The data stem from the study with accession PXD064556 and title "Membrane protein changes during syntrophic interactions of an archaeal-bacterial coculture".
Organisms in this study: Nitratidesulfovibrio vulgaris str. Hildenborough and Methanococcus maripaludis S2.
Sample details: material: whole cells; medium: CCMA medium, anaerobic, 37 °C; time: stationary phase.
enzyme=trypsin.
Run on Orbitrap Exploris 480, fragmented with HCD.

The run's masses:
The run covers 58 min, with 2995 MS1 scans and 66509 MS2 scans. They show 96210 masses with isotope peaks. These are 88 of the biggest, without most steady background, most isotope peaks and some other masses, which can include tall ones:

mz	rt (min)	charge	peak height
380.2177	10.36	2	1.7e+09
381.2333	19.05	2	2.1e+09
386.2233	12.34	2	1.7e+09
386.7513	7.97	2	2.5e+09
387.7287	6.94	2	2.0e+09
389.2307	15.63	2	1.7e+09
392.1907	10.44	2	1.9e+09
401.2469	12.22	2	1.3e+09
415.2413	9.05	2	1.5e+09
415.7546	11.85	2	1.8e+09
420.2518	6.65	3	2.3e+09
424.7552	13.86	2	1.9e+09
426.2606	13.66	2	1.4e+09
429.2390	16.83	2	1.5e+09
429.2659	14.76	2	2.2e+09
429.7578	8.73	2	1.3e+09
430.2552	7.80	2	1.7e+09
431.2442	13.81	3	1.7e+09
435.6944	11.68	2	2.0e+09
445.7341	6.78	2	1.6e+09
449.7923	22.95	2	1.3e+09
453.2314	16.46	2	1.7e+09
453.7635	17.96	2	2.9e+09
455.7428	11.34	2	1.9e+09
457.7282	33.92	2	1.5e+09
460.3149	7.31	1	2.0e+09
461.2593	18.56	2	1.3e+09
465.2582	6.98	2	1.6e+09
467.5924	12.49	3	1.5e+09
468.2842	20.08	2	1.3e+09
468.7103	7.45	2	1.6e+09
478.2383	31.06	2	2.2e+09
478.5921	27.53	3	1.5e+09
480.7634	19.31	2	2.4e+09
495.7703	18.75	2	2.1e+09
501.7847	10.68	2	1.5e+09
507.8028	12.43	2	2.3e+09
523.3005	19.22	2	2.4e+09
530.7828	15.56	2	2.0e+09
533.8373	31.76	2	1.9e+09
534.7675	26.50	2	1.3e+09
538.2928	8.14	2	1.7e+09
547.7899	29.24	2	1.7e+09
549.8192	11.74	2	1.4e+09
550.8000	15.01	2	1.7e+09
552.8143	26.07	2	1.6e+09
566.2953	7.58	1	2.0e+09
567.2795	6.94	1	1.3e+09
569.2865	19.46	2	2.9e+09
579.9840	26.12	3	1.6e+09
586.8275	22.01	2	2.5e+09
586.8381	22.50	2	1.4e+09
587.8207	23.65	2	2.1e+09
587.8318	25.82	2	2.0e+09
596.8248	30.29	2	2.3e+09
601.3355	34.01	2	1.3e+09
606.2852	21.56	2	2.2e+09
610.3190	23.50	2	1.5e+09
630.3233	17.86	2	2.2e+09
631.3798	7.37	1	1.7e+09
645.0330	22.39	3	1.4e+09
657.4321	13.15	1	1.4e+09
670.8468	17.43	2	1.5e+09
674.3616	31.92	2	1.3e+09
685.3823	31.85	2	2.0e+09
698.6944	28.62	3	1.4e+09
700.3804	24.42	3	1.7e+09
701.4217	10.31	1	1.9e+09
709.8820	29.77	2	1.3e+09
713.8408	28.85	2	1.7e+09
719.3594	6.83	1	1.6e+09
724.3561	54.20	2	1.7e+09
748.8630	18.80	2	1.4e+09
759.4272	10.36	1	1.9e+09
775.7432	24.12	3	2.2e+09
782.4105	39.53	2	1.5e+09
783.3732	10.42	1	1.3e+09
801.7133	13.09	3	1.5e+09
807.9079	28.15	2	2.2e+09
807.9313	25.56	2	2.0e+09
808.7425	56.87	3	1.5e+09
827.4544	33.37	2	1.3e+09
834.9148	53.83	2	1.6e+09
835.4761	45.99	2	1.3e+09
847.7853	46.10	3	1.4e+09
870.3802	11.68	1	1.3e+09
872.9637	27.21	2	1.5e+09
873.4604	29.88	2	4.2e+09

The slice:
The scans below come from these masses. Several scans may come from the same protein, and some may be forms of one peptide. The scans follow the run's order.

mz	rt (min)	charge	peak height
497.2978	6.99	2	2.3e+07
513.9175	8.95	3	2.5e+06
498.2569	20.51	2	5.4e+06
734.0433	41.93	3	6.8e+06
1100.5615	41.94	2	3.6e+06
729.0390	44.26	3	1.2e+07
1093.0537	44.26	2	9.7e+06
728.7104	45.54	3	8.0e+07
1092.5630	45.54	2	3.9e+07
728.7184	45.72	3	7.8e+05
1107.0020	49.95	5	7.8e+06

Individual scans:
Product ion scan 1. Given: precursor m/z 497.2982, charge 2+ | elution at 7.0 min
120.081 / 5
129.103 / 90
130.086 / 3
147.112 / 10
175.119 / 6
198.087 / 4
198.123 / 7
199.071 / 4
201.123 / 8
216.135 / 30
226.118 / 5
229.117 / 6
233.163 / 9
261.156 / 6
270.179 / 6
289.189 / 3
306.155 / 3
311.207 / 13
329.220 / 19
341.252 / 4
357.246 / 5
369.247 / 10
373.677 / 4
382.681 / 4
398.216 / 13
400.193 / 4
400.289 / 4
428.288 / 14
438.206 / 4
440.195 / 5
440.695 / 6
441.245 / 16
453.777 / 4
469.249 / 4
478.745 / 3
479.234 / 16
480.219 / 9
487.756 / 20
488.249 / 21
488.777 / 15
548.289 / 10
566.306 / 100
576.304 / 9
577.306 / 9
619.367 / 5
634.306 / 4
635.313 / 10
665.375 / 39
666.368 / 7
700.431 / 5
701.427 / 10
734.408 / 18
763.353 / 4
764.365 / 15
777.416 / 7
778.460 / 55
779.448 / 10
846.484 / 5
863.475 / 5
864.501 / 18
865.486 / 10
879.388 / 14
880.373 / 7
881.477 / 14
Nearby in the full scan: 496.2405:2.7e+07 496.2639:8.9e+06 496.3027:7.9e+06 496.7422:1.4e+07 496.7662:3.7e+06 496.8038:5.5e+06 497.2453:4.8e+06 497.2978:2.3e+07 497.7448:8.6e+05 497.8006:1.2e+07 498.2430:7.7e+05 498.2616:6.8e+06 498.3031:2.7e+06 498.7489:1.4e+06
Possible sequences:
- SKLVPAHGGK	0.99
Protein: sulfate adenylyltransferase (sat, Q72CI8, Nitratidesulfovibrio vulgaris)
Peak identities:
120.081 / 5 [?]
129.103 / 90 [y1-H2O]
130.086 / 3 [y1-NH3]
147.112 / 10 [y1]
175.119 / 6 [?]
198.087 / 4 [?]
198.123 / 7 [b2-H2O]
199.071 / 4 [?]
201.123 / 8 [?]
216.135 / 30 [b2]
226.118 / 5 [?]
229.117 / 6 [?]
233.163 / 9 [?]
261.156 / 6 [y3]
270.179 / 6 [?]
289.189 / 3 [?]
306.155 / 3 [int(PAH)]
311.207 / 13 [b3-H2O]
329.220 / 19 [b3]
341.252 / 4 [?]
357.246 / 5 [?]
369.247 / 10 [?]
373.677 / 4 [?]
382.681 / 4 [?]
398.216 / 13 [y4]
400.193 / 4 [?]
400.289 / 4 [?]
428.288 / 14 [b4]
438.206 / 4 [?]
440.195 / 5 [?]
440.695 / 6 [?]
441.245 / 16 [?]
453.777 / 4 [y9^2]
469.249 / 4 [y5]
478.745 / 3 [?]
479.234 / 16 [?]
480.219 / 9 [?]
487.756 / 20 [?]
488.249 / 21 [?]
488.777 / 15 [?]
548.289 / 10 [?]
566.306 / 100 [y6]
576.304 / 9 [?]
577.306 / 9 [?]
619.367 / 5 [?]
634.306 / 4 [?]
635.313 / 10 [?]
665.375 / 39 [y7]
666.368 / 7 [?]
700.431 / 5 [?]
701.427 / 10 [?]
734.408 / 18 [?]
763.353 / 4 [?]
764.365 / 15 [?]
777.416 / 7 [?]
778.460 / 55 [y8]
779.448 / 10 [?]
846.484 / 5 [?]
863.475 / 5 [?]
864.501 / 18 [?]
865.486 / 10 [?]
879.388 / 14 [?]
880.373 / 7 [?]
881.477 / 14 [?]

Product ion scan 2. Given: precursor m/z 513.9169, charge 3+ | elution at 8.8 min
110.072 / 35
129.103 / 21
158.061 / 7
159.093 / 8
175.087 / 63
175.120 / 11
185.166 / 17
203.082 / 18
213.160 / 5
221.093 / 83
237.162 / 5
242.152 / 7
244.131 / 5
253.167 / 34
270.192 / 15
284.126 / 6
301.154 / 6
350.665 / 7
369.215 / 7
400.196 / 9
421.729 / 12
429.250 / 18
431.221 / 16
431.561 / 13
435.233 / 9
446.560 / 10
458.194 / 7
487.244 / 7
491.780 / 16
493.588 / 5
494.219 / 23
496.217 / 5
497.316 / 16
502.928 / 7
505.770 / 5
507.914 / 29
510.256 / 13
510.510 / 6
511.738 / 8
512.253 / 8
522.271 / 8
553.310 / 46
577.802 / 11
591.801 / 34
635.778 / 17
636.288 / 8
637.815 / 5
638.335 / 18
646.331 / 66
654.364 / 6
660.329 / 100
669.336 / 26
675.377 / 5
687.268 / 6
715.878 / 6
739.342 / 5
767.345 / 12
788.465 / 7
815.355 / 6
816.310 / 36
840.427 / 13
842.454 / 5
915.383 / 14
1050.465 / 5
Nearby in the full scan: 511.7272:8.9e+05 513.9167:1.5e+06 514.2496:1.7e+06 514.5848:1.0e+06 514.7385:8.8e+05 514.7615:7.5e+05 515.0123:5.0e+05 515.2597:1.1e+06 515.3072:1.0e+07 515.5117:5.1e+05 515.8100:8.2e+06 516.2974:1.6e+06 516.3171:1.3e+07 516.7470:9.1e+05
Possible sequences: unidentified

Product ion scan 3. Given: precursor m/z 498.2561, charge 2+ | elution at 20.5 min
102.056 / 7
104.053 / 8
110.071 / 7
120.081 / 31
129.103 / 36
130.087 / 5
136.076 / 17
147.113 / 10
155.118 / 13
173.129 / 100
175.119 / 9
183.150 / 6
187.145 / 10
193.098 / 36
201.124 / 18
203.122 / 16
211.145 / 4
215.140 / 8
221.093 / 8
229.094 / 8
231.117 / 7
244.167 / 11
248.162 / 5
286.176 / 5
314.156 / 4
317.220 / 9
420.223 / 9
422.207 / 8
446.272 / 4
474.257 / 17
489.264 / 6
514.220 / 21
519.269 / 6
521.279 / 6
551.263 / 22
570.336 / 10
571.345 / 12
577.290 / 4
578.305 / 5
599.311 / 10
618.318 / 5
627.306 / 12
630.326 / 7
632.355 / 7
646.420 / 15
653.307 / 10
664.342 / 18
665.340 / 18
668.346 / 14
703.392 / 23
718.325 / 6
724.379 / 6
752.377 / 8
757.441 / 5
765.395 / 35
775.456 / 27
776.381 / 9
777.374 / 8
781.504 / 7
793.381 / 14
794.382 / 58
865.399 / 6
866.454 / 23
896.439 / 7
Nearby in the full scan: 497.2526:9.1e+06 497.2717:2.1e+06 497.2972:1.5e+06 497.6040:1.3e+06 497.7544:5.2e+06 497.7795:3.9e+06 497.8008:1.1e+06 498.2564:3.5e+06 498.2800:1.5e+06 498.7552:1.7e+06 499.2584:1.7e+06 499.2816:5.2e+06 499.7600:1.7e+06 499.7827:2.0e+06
Possible sequences:
- VMTIMGTSR	0.99
Protein: H+-transporting two-sector ATPase, A subunit (MMP0408, Q6M063, Methanococcus maripaludis)
Peak identities:
102.056 / 7 [?]
104.053 / 8 [Imm-M]
110.071 / 7 [?]
120.081 / 31 [?]
129.103 / 36 [?]
130.087 / 5 [?]
136.076 / 17 [?]
147.113 / 10 [?]
155.118 / 13 [?]
173.129 / 100 [?]
175.119 / 9 [y1]
183.150 / 6 [?]
187.145 / 10 [?]
193.098 / 36 [?]
201.124 / 18 [?]
203.122 / 16 [a2]
211.145 / 4 [?]
215.140 / 8 [?]
221.093 / 8 [?]
229.094 / 8 [?]
231.117 / 7 [b2]
244.167 / 11 [?]
248.162 / 5 [?]
286.176 / 5 [?]
314.156 / 4 [b3-H2O]
317.220 / 9 [?]
420.223 / 9 [y4]
422.207 / 8 [?]
446.272 / 4 [?]
474.257 / 17 [?]
489.264 / 6 [?]
514.220 / 21 [?]
519.269 / 6 [?]
521.279 / 6 [?]
551.263 / 22 [y5]
570.336 / 10 [?]
571.345 / 12 [?]
577.290 / 4 [?]
578.305 / 5 [?]
599.311 / 10 [?]
618.318 / 5 [?]
627.306 / 12 [?]
630.326 / 7 [?]
632.355 / 7 [?]
646.420 / 15 [?]
653.307 / 10 [?]
664.342 / 18 [y6]
665.340 / 18 [?]
668.346 / 14 [?]
703.392 / 23 [?]
718.325 / 6 [?]
724.379 / 6 [?]
752.377 / 8 [?]
757.441 / 5 [?]
765.395 / 35 [y7]
775.456 / 27 [?]
776.381 / 9 [?]
777.374 / 8 [?]
781.504 / 7 [?]
793.381 / 14 [?]
794.382 / 58 [?]
865.399 / 6 [?]
866.454 / 23 [?]
896.439 / 7 [y8]

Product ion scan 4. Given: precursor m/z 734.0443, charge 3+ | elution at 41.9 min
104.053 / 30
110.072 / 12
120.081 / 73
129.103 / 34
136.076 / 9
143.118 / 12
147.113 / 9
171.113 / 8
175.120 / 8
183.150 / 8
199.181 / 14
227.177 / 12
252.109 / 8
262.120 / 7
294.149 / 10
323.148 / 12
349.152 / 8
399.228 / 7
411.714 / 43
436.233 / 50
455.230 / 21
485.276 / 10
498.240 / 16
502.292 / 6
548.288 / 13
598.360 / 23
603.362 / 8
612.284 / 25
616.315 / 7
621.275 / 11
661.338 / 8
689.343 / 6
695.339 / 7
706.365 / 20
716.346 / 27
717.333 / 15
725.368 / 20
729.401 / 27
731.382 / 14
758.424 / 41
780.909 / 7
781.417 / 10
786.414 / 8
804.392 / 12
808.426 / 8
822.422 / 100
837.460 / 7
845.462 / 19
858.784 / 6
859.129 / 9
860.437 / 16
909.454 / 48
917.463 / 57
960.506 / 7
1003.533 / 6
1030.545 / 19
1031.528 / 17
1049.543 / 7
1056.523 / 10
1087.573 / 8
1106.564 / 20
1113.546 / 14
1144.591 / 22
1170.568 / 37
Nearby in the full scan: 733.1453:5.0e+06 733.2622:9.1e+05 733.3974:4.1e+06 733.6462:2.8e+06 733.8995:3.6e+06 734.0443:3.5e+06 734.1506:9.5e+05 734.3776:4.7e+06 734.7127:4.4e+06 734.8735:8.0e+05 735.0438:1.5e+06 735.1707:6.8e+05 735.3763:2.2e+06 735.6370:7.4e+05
Possible sequences:
- AKGDLIMMGIGGFSPLNGFM(ox)K	0.99
Protein: sulfate adenylyltransferase (sat, Q72CI8, Nitratidesulfovibrio vulgaris)
Peak identities:
104.053 / 30 [Imm-M]
110.072 / 12 [?]
120.081 / 73 [Imm-F]
129.103 / 34 [y1-H2O]
136.076 / 9 [?]
143.118 / 12 [int(GI-CO)]
147.113 / 9 [y1]
171.113 / 8 [int(GI)]
175.120 / 8 [?]
183.150 / 8 [?]
199.181 / 14 [int(LI-CO)]
227.177 / 12 [int(LI)]
252.109 / 8 [?]
262.120 / 7 [int(GGF)]
294.149 / 10 [y2]
323.148 / 12 [?]
349.152 / 8 [int(GGFS)]
399.228 / 7 [int(GDLI)]
411.714 / 43 [y7^2]
436.233 / 50 [?]
455.230 / 21 [y8^2]
485.276 / 10 [b5]
498.240 / 16 [y4]
502.292 / 6 [?]
548.288 / 13 [y5-CH4SO]
598.360 / 23 [b6]
603.362 / 8 [?]
612.284 / 25 [y5]
616.315 / 7 [?]
621.275 / 11 [?]
661.338 / 8 [?]
689.343 / 6 [?]
695.339 / 7 [?]
706.365 / 20 [?]
716.346 / 27 [?]
717.333 / 15 [?]
725.368 / 20 [y6]
729.401 / 27 [b7]
731.382 / 14 [?]
758.424 / 41 [y7-CH4SO]
780.909 / 7 [?]
781.417 / 10 [?]
786.414 / 8 [?]
804.392 / 12 [?]
808.426 / 8 [?]
822.422 / 100 [y7]
837.460 / 7 [?]
845.462 / 19 [?]
858.784 / 6 [?]
859.129 / 9 [?]
860.437 / 16 [b8]
909.454 / 48 [y8]
917.463 / 57 [b9]
960.506 / 7 [?]
1003.533 / 6 [?]
1030.545 / 19 [b10]
1031.528 / 17 [?]
1049.543 / 7 [y10-CH4SO]
1056.523 / 10 [y9]
1087.573 / 8 [b11]
1106.564 / 20 [y11-CH4SO]
1113.546 / 14 [y10]
1144.591 / 22 [b12]
1170.568 / 37 [y11]

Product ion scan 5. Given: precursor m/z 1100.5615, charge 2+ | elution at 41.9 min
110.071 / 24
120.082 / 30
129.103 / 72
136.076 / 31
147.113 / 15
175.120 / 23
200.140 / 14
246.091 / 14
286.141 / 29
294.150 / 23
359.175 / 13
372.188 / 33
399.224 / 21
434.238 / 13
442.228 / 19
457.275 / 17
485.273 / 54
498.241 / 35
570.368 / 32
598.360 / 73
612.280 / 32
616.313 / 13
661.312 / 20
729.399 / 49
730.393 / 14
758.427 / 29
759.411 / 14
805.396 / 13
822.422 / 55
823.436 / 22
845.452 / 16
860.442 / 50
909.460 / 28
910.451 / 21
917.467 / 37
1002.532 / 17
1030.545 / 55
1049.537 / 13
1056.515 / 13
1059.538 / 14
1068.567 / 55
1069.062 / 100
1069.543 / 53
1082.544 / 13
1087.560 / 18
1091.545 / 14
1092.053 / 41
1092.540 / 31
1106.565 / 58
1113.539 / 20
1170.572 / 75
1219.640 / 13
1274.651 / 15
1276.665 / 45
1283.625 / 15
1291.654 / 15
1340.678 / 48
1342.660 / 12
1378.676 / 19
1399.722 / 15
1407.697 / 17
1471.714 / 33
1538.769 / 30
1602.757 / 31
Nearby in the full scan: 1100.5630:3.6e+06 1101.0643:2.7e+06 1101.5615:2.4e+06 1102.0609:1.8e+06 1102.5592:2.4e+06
Same neutral mass as scan 4, at another charge and at about the same time. Shared peaks include scan 4's y2, y4, y5, y7, y8, y9, y10 and y11.
Possible sequences:
- AKGDLIMMGIGGFSPLNGFM(ox)K	0.99
Protein: sulfate adenylyltransferase (sat, Q72CI8, Nitratidesulfovibrio vulgaris)
Peak identities:
110.071 / 24 [?]
120.082 / 30 [Imm-F]
129.103 / 72 [y1-H2O]
136.076 / 31 [?]
147.113 / 15 [y1]
175.120 / 23 [?]
200.140 / 14 [b2]
246.091 / 14 [?]
286.141 / 29 [int(GDL)]
294.150 / 23 [y2]
359.175 / 13 [int(MGIG)]
372.188 / 33 [b4]
399.224 / 21 [int(GDLI)]
434.238 / 13 [y4-CH4SO]
442.228 / 19 [?]
457.275 / 17 [a5]
485.273 / 54 [b5]
498.241 / 35 [y4]
570.368 / 32 [?]
598.360 / 73 [b6]
612.280 / 32 [y5]
616.313 / 13 [?]
661.312 / 20 [?]
729.399 / 49 [b7]
730.393 / 14 [?]
758.427 / 29 [y7-CH4SO]
759.411 / 14 [?]
805.396 / 13 [y7-NH3]
822.422 / 55 [y7]
823.436 / 22 [?]
845.452 / 16 [y8-CH4SO]
860.442 / 50 [b8]
909.460 / 28 [y8]
910.451 / 21 [?]
917.467 / 37 [b9]
1002.532 / 17 [?]
1030.545 / 55 [b10]
1049.537 / 13 [?]
1056.515 / 13 [y9]
1059.538 / 14 [?]
1068.567 / 55 [?]
1069.062 / 100 [?]
1069.543 / 53 [b11-H2O]
1082.544 / 13 [?]
1087.560 / 18 [b11]
1091.545 / 14 [parent-H2O^2]
1092.053 / 41 [parent-NH3^2]
1092.540 / 31 [?]
1106.565 / 58 [y11-CH4SO]
1113.539 / 20 [y10]
1170.572 / 75 [y11]
1219.640 / 13 [?]
1274.651 / 15 [b13-NH3]
1276.665 / 45 [y13-CH4SO]
1283.625 / 15 [y12]
1291.654 / 15 [b13]
1340.678 / 48 [y13]
1342.660 / 12 [?]
1378.676 / 19 [b14]
1399.722 / 15 [?]
1407.697 / 17 [?]
1471.714 / 33 [y14]
1538.769 / 30 [?]
1602.757 / 31 [y15]

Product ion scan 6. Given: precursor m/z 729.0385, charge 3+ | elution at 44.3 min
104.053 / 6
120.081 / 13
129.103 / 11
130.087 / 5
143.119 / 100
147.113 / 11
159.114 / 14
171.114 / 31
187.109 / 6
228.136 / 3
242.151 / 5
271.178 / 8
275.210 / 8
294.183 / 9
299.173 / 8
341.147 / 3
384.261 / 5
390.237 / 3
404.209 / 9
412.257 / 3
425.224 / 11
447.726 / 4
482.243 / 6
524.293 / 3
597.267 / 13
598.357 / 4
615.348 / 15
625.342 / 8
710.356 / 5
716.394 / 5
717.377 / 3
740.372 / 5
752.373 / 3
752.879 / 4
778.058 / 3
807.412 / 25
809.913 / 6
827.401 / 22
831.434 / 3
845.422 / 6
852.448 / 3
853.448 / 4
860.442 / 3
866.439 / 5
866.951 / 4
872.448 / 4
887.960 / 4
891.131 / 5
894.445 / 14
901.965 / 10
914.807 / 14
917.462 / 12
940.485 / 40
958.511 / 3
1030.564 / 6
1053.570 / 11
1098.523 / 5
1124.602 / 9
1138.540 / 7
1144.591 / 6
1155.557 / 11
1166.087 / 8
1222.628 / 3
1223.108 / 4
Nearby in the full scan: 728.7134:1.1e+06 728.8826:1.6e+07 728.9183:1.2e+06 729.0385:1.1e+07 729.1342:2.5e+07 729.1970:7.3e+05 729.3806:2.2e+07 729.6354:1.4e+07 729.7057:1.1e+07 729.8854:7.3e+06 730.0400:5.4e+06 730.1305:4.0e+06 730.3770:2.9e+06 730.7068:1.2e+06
Compared with scan 5, the neutral mass is about 15.01 Da lighter. Recurring here: scan 5's b6, b8, b9 and y1. Moved by the same mass: that scan's y5 to 597.267, y7 to 807.412, y8 to 894.445, y11 to 1155.557.
Possible sequences:
- AKGDLIMMGIGGFSPLN(deam)GFMK	0.98
Protein: sulfate adenylyltransferase (sat, Q72CI8, Nitratidesulfovibrio vulgaris)
Peak identities:
104.053 / 6 [Imm-M]
120.081 / 13 [Imm-F]
129.103 / 11 [y1-H2O]
130.087 / 5 [y1-NH3]
143.119 / 100 [?]
147.113 / 11 [y1]
159.114 / 14 [?]
171.114 / 31 [?]
187.109 / 6 [?]
228.136 / 3 [int(GIG)]
242.151 / 5 [?]
271.178 / 8 [?]
275.210 / 8 [?]
294.183 / 9 [?]
299.173 / 8 [?]
341.147 / 3 [?]
384.261 / 5 [?]
390.237 / 3 [?]
404.209 / 9 [y7^2]
412.257 / 3 [?]
425.224 / 11 [y3]
447.726 / 4 [y8^2]
482.243 / 6 [y4]
524.293 / 3 [?]
597.267 / 13 [y5]
598.357 / 4 [b6]
615.348 / 15 [?]
625.342 / 8 [?]
710.356 / 5 [y6]
716.394 / 5 [?]
717.377 / 3 [?]
740.372 / 5 [?]
752.373 / 3 [?]
752.879 / 4 [?]
778.058 / 3 [?]
807.412 / 25 [y7]
809.913 / 6 [?]
827.401 / 22 [?]
831.434 / 3 [?]
845.422 / 6 [?]
852.448 / 3 [?]
853.448 / 4 [?]
860.442 / 3 [b8]
866.439 / 5 [?]
866.951 / 4 [?]
872.448 / 4 [?]
887.960 / 4 [?]
891.131 / 5 [?]
894.445 / 14 [y8]
901.965 / 10 [?]
914.807 / 14 [?]
917.462 / 12 [b9]
940.485 / 40 [?]
958.511 / 3 [?]
1030.564 / 6 [?]
1053.570 / 11 [?]
1098.523 / 5 [?]
1124.602 / 9 [?]
1138.540 / 7 [?]
1144.591 / 6 [b12]
1155.557 / 11 [y11]
1166.087 / 8 [?]
1222.628 / 3 [?]
1223.108 / 4 [?]

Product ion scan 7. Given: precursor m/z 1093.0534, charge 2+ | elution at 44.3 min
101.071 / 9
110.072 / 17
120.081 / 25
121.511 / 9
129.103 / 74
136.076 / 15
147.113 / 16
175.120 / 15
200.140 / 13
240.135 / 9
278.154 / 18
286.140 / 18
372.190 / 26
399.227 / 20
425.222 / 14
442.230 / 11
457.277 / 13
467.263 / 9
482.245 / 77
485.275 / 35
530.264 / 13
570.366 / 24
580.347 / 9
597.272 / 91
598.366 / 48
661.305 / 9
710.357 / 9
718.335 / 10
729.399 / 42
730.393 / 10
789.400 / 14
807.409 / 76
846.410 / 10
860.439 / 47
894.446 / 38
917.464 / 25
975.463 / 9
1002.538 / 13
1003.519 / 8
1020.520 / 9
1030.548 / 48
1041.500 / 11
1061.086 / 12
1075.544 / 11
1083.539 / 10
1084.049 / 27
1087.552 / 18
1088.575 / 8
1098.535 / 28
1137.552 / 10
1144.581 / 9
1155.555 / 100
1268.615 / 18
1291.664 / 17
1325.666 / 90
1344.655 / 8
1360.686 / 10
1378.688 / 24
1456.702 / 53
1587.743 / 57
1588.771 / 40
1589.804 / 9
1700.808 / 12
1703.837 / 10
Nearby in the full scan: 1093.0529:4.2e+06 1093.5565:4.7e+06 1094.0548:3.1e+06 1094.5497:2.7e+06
Same neutral mass as scan 6, at another charge and at about the same time. Recurring here: that scan's y1, y3, y4, y5, y6, y7, y8 and y11.
Possible sequences:
- AKGDLIMMGIGGFSPLN(deam)GFMK	0.99
Protein: sulfate adenylyltransferase (sat, Q72CI8, Nitratidesulfovibrio vulgaris)
Peak identities:
101.071 / 9 [?]
110.072 / 17 [?]
120.081 / 25 [Imm-F]
121.511 / 9 [?]
129.103 / 74 [y1-H2O]
136.076 / 15 [?]
147.113 / 16 [y1]
175.120 / 15 [?]
200.140 / 13 [b2]
240.135 / 9 [b3-NH3]
278.154 / 18 [y2]
286.140 / 18 [int(GDL)]
372.190 / 26 [b4]
399.227 / 20 [int(GDLI)]
425.222 / 14 [y3]
442.230 / 11 [?]
457.277 / 13 [a5]
467.263 / 9 [b5-H2O]
482.245 / 77 [y4]
485.275 / 35 [b5]
530.264 / 13 [int(PLN(deam)GF)]
570.366 / 24 [?]
580.347 / 9 [b6-H2O]
597.272 / 91 [y5]
598.366 / 48 [?]
661.305 / 9 [int(PLN(deam)GFM)]
710.357 / 9 [y6]
718.335 / 10 [?]
729.399 / 42 [b7]
730.393 / 10 [?]
789.400 / 14 [?]
807.409 / 76 [y7]
846.410 / 10 [?]
860.439 / 47 [b8]
894.446 / 38 [y8]
917.464 / 25 [b9]
975.463 / 9 [?]
1002.538 / 13 [?]
1003.519 / 8 [?]
1020.520 / 9 [?]
1030.548 / 48 [b10]
1041.500 / 11 [y9]
1061.086 / 12 [?]
1075.544 / 11 [?]
1083.539 / 10 [?]
1084.049 / 27 [parent-H2O^2]
1087.552 / 18 [?]
1088.575 / 8 [?]
1098.535 / 28 [y10]
1137.552 / 10 [y11-H2O]
1144.581 / 9 [b12]
1155.555 / 100 [y11]
1268.615 / 18 [?]
1291.664 / 17 [b13]
1325.666 / 90 [y13]
1344.655 / 8 [?]
1360.686 / 10 [b14-H2O]
1378.688 / 24 [b14]
1456.702 / 53 [y14]
1587.743 / 57 [y15]
1588.771 / 40 [?]
1589.804 / 9 [?]
1700.808 / 12 [?]
1703.837 / 10 [?]

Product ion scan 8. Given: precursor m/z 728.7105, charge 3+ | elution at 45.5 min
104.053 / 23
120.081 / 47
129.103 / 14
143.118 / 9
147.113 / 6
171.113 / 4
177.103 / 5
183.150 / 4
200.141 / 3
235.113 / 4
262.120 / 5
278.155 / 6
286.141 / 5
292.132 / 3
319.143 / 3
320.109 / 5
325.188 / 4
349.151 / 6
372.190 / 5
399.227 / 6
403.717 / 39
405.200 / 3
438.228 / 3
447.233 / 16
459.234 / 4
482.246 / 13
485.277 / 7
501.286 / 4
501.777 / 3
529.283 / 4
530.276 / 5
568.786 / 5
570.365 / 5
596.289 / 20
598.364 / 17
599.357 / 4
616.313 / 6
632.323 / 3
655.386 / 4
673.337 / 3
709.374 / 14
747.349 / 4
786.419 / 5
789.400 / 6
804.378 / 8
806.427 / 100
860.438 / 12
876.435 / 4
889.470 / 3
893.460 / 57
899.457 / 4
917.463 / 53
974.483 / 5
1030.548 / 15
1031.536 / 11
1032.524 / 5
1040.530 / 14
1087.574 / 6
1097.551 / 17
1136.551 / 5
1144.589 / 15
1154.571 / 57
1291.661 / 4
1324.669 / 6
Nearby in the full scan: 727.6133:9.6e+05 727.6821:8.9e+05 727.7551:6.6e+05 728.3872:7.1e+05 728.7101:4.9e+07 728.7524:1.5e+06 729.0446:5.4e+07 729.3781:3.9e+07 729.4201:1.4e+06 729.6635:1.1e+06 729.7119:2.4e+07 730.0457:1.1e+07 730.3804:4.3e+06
Against scan 7, the neutral mass is about 0.98 Da lighter. Recurring here: that scan's b8, b9, b10, b12, b13, y1, y2 and y4. Shifted by that mass: that scan's y5 to 596.289, y6 to 709.374, y7 to 806.427, y8 to 893.460, y9 to 1040.530.
Possible sequences:
- AKGDLIMMGIGGFSPLNGFMK	0.99
Protein: sulfate adenylyltransferase (sat, Q72CI8, Nitratidesulfovibrio vulgaris)
Peak identities:
104.053 / 23 [Imm-M]
120.081 / 47 [Imm-F]
129.103 / 14 [y1-H2O]
143.118 / 9 [int(GI-CO)]
147.113 / 6 [y1]
171.113 / 4 [int(GI)]
177.103 / 5 [?]
183.150 / 4 [?]
200.141 / 3 [b2]
235.113 / 4 [?]
262.120 / 5 [int(GGF)]
278.155 / 6 [y2]
286.141 / 5 [int(GDL)]
292.132 / 3 [int(GFS)]
319.143 / 3 [int(NGF)]
320.109 / 5 [int(MMG)]
325.188 / 4 [int(PLN)]
349.151 / 6 [int(GGFS)]
372.190 / 5 [b4]
399.227 / 6 [int(GDLI)]
403.717 / 39 [y7^2]
405.200 / 3 [?]
438.228 / 3 [y8-H2O^2]
447.233 / 16 [y8^2]
459.234 / 4 [b9^2]
482.246 / 13 [y4]
485.277 / 7 [b5]
501.286 / 4 [?]
501.777 / 3 [?]
529.283 / 4 [int(PLNGF)]
530.276 / 5 [?]
568.786 / 5 [y11-H2O^2]
570.365 / 5 [a6]
596.289 / 20 [y5]
598.364 / 17 [b6]
599.357 / 4 [?]
616.313 / 6 [?]
632.323 / 3 [?]
655.386 / 4 [?]
673.337 / 3 [?]
709.374 / 14 [y6]
747.349 / 4 [?]
786.419 / 5 [?]
789.400 / 6 [y7-NH3]
804.378 / 8 [?]
806.427 / 100 [y7]
860.438 / 12 [b8]
876.435 / 4 [y8-NH3]
889.470 / 3 [a9]
893.460 / 57 [y8]
899.457 / 4 [b9-H2O]
917.463 / 53 [b9]
974.483 / 5 [?]
1030.548 / 15 [b10]
1031.536 / 11 [?]
1032.524 / 5 [?]
1040.530 / 14 [y9]
1087.574 / 6 [b11]
1097.551 / 17 [y10]
1136.551 / 5 [y11-H2O]
1144.589 / 15 [b12]
1154.571 / 57 [y11]
1291.661 / 4 [b13]
1324.669 / 6 [y13]

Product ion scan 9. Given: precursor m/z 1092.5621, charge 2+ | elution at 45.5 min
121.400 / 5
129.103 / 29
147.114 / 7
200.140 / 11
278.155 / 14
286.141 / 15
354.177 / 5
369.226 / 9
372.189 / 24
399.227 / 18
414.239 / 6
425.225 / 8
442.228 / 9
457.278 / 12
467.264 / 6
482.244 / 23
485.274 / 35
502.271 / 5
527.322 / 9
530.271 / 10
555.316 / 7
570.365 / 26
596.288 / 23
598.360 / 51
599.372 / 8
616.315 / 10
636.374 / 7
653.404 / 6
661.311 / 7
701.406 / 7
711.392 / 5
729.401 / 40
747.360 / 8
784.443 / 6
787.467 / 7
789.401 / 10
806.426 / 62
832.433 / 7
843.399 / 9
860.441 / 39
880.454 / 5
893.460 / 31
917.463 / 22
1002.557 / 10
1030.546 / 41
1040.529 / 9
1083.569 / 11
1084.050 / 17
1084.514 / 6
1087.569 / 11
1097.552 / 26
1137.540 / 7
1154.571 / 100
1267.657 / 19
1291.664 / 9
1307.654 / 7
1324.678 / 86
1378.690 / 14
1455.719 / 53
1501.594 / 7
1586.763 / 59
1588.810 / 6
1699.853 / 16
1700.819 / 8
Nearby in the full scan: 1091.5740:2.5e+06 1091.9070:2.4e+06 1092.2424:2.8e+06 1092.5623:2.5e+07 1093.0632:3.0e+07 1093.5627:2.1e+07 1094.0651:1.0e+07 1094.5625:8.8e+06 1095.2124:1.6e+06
Same neutral mass as scan 8, in a different charge state and at about the same time. Shared peaks include scan 8's y4, y5, y7, y8, y9, y10, y11 and y13.
Possible sequences:
- AKGDLIMMGIGGFSPLNGFMK	0.99
Protein: sulfate adenylyltransferase (sat, Q72CI8, Nitratidesulfovibrio vulgaris)
Peak identities:
121.400 / 5 [?]
129.103 / 29 [y1-H2O]
147.114 / 7 [y1]
200.140 / 11 [b2]
278.155 / 14 [y2]
286.141 / 15 [int(GDL)]
354.177 / 5 [b4-H2O]
369.226 / 9 [?]
372.189 / 24 [b4]
399.227 / 18 [int(GDLI)]
414.239 / 6 [int(KGDL)]
425.225 / 8 [y3]
442.228 / 9 [?]
457.278 / 12 [a5]
467.264 / 6 [b5-H2O]
482.244 / 23 [y4]
485.274 / 35 [b5]
502.271 / 5 [?]
527.322 / 9 [?]
530.271 / 10 [?]
555.316 / 7 [?]
570.365 / 26 [a6]
596.288 / 23 [y5]
598.360 / 51 [b6]
599.372 / 8 [?]
616.315 / 10 [?]
636.374 / 7 [?]
653.404 / 6 [?]
661.311 / 7 [?]
701.406 / 7 [a7]
711.392 / 5 [b7-H2O]
729.401 / 40 [b7]
747.360 / 8 [?]
784.443 / 6 [?]
787.467 / 7 [?]
789.401 / 10 [y7-NH3]
806.426 / 62 [y7]
832.433 / 7 [?]
843.399 / 9 [?]
860.441 / 39 [b8]
880.454 / 5 [b18^2]
893.460 / 31 [y8]
917.463 / 22 [b9]
1002.557 / 10 [a10]
1030.546 / 41 [b10]
1040.529 / 9 [y9]
1083.569 / 11 [?]
1084.050 / 17 [parent-NH3^2]
1084.514 / 6 [?]
1087.569 / 11 [b11]
1097.552 / 26 [y10]
1137.540 / 7 [y11-NH3]
1154.571 / 100 [y11]
1267.657 / 19 [y12]
1291.664 / 9 [b13]
1307.654 / 7 [y13-NH3]
1324.678 / 86 [y13]
1378.690 / 14 [b14]
1455.719 / 53 [y14]
1501.594 / 7 [?]
1586.763 / 59 [y15]
1588.810 / 6 [?]
1699.853 / 16 [y16]
1700.819 / 8 [?]

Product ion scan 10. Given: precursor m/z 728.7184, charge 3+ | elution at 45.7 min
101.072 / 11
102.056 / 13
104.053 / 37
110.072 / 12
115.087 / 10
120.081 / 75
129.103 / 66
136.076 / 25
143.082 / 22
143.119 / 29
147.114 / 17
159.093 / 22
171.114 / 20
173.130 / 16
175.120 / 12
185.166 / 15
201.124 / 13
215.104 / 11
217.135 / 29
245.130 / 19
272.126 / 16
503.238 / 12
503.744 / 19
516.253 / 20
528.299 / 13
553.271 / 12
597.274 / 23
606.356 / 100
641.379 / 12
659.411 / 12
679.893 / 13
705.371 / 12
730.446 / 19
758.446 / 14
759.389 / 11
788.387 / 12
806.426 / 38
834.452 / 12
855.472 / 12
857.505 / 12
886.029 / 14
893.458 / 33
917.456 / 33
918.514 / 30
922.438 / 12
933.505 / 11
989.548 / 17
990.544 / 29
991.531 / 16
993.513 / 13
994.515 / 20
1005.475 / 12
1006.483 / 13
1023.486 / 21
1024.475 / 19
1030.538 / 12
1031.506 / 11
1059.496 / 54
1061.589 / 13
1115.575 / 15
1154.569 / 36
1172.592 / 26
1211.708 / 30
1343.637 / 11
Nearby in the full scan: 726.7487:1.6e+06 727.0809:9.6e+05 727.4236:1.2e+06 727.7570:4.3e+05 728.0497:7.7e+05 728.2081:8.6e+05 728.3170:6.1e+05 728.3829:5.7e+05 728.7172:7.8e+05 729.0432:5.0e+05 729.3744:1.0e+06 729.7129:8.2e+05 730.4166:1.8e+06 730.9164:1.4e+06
The same precursor as scan 8 and at about the same time. The peaks in common include that scan's b9, b10, y1, y7, y8 and y11.
Possible sequences:
- AKGDLIMMGIGGFSPLNGFMK	0.90
Protein: sulfate adenylyltransferase (sat, Q72CI8, Nitratidesulfovibrio vulgaris)
Peak identities:
101.072 / 11 [?]
102.056 / 13 [?]
104.053 / 37 [Imm-M]
110.072 / 12 [?]
115.087 / 10 [?]
120.081 / 75 [Imm-F]
129.103 / 66 [y1-H2O]
136.076 / 25 [?]
143.082 / 22 [?]
143.119 / 29 [?]
147.114 / 17 [y1]
159.093 / 22 [?]
171.114 / 20 [?]
173.130 / 16 [?]
175.120 / 12 [?]
185.166 / 15 [?]
201.124 / 13 [?]
215.104 / 11 [?]
217.135 / 29 [?]
245.130 / 19 [?]
272.126 / 16 [?]
503.238 / 12 [?]
503.744 / 19 [?]
516.253 / 20 [?]
528.299 / 13 [?]
553.271 / 12 [?]
597.274 / 23 [?]
606.356 / 100 [?]
641.379 / 12 [?]
659.411 / 12 [?]
679.893 / 13 [?]
705.371 / 12 [?]
730.446 / 19 [?]
758.446 / 14 [?]
759.389 / 11 [?]
788.387 / 12 [?]
806.426 / 38 [y7]
834.452 / 12 [?]
855.472 / 12 [?]
857.505 / 12 [?]
886.029 / 14 [?]
893.458 / 33 [y8]
917.456 / 33 [b9]
918.514 / 30 [?]
922.438 / 12 [?]
933.505 / 11 [?]
989.548 / 17 [?]
990.544 / 29 [?]
991.531 / 16 [?]
993.513 / 13 [?]
994.515 / 20 [?]
1005.475 / 12 [?]
1006.483 / 13 [?]
1023.486 / 21 [y9-NH3]
1024.475 / 19 [?]
1030.538 / 12 [b10]
1031.506 / 11 [?]
1059.496 / 54 [?]
1061.589 / 13 [?]
1115.575 / 15 [?]
1154.569 / 36 [y11]
1172.592 / 26 [?]
1211.708 / 30 [?]
1343.637 / 11 [?]
Looks chimeric with: FAIRDMGMTVAAGMAIQVTAK, charge 3, m/z 728.05; its peaks: 659.411 (y6), 730.446 (y7), 918.514 (y9), 989.548 (y10)

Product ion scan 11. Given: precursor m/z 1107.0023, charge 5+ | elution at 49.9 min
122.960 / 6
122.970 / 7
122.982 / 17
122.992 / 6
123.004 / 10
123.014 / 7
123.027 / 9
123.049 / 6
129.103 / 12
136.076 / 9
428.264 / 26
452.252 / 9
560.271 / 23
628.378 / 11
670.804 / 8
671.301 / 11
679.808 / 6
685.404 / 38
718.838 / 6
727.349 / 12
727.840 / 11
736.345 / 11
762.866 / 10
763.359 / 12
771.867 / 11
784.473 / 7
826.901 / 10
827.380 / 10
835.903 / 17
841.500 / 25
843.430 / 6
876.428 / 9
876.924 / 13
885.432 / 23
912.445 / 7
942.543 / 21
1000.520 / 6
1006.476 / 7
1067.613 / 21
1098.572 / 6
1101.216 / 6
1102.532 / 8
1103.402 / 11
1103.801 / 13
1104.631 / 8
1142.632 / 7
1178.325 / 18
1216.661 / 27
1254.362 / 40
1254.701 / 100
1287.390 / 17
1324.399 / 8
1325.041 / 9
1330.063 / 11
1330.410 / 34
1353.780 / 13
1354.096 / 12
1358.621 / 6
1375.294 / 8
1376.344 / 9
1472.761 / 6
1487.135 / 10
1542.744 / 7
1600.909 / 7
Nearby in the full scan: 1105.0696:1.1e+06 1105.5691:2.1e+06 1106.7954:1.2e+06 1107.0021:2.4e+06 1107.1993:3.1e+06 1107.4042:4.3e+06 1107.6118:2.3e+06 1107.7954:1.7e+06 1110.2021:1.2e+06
Possible sequences: no reliable match

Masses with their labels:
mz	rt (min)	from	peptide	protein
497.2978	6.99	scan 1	SKLVPAHGGK	sat
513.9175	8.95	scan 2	no label	-
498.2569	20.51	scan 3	VMTIMGTSR	H+-transporting two-sector ATPase, A subunit (Q6M063)
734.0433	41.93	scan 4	AKGDLIMMGIGGFSPLNGFM(ox)K	sat
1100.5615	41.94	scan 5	AKGDLIMMGIGGFSPLNGFM(ox)K	sat
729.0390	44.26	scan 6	AKGDLIMMGIGGFSPLN(deam)GFMK	sat
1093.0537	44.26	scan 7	AKGDLIMMGIGGFSPLN(deam)GFMK	sat
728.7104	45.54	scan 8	AKGDLIMMGIGGFSPLNGFMK	sat
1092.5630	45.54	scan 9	AKGDLIMMGIGGFSPLNGFMK	sat
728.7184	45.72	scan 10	AKGDLIMMGIGGFSPLNGFMK	sat
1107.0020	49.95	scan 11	no label	-

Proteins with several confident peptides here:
- Scans 1, 4, 5, 6, 7, 8, 9 and 10: 2 peptides of sulfate adenylyltransferase (sat, Q72CI8, Nitratidesulfovibrio vulgaris). These scans cover residues 2-11 and 42-62 of its 427 residues.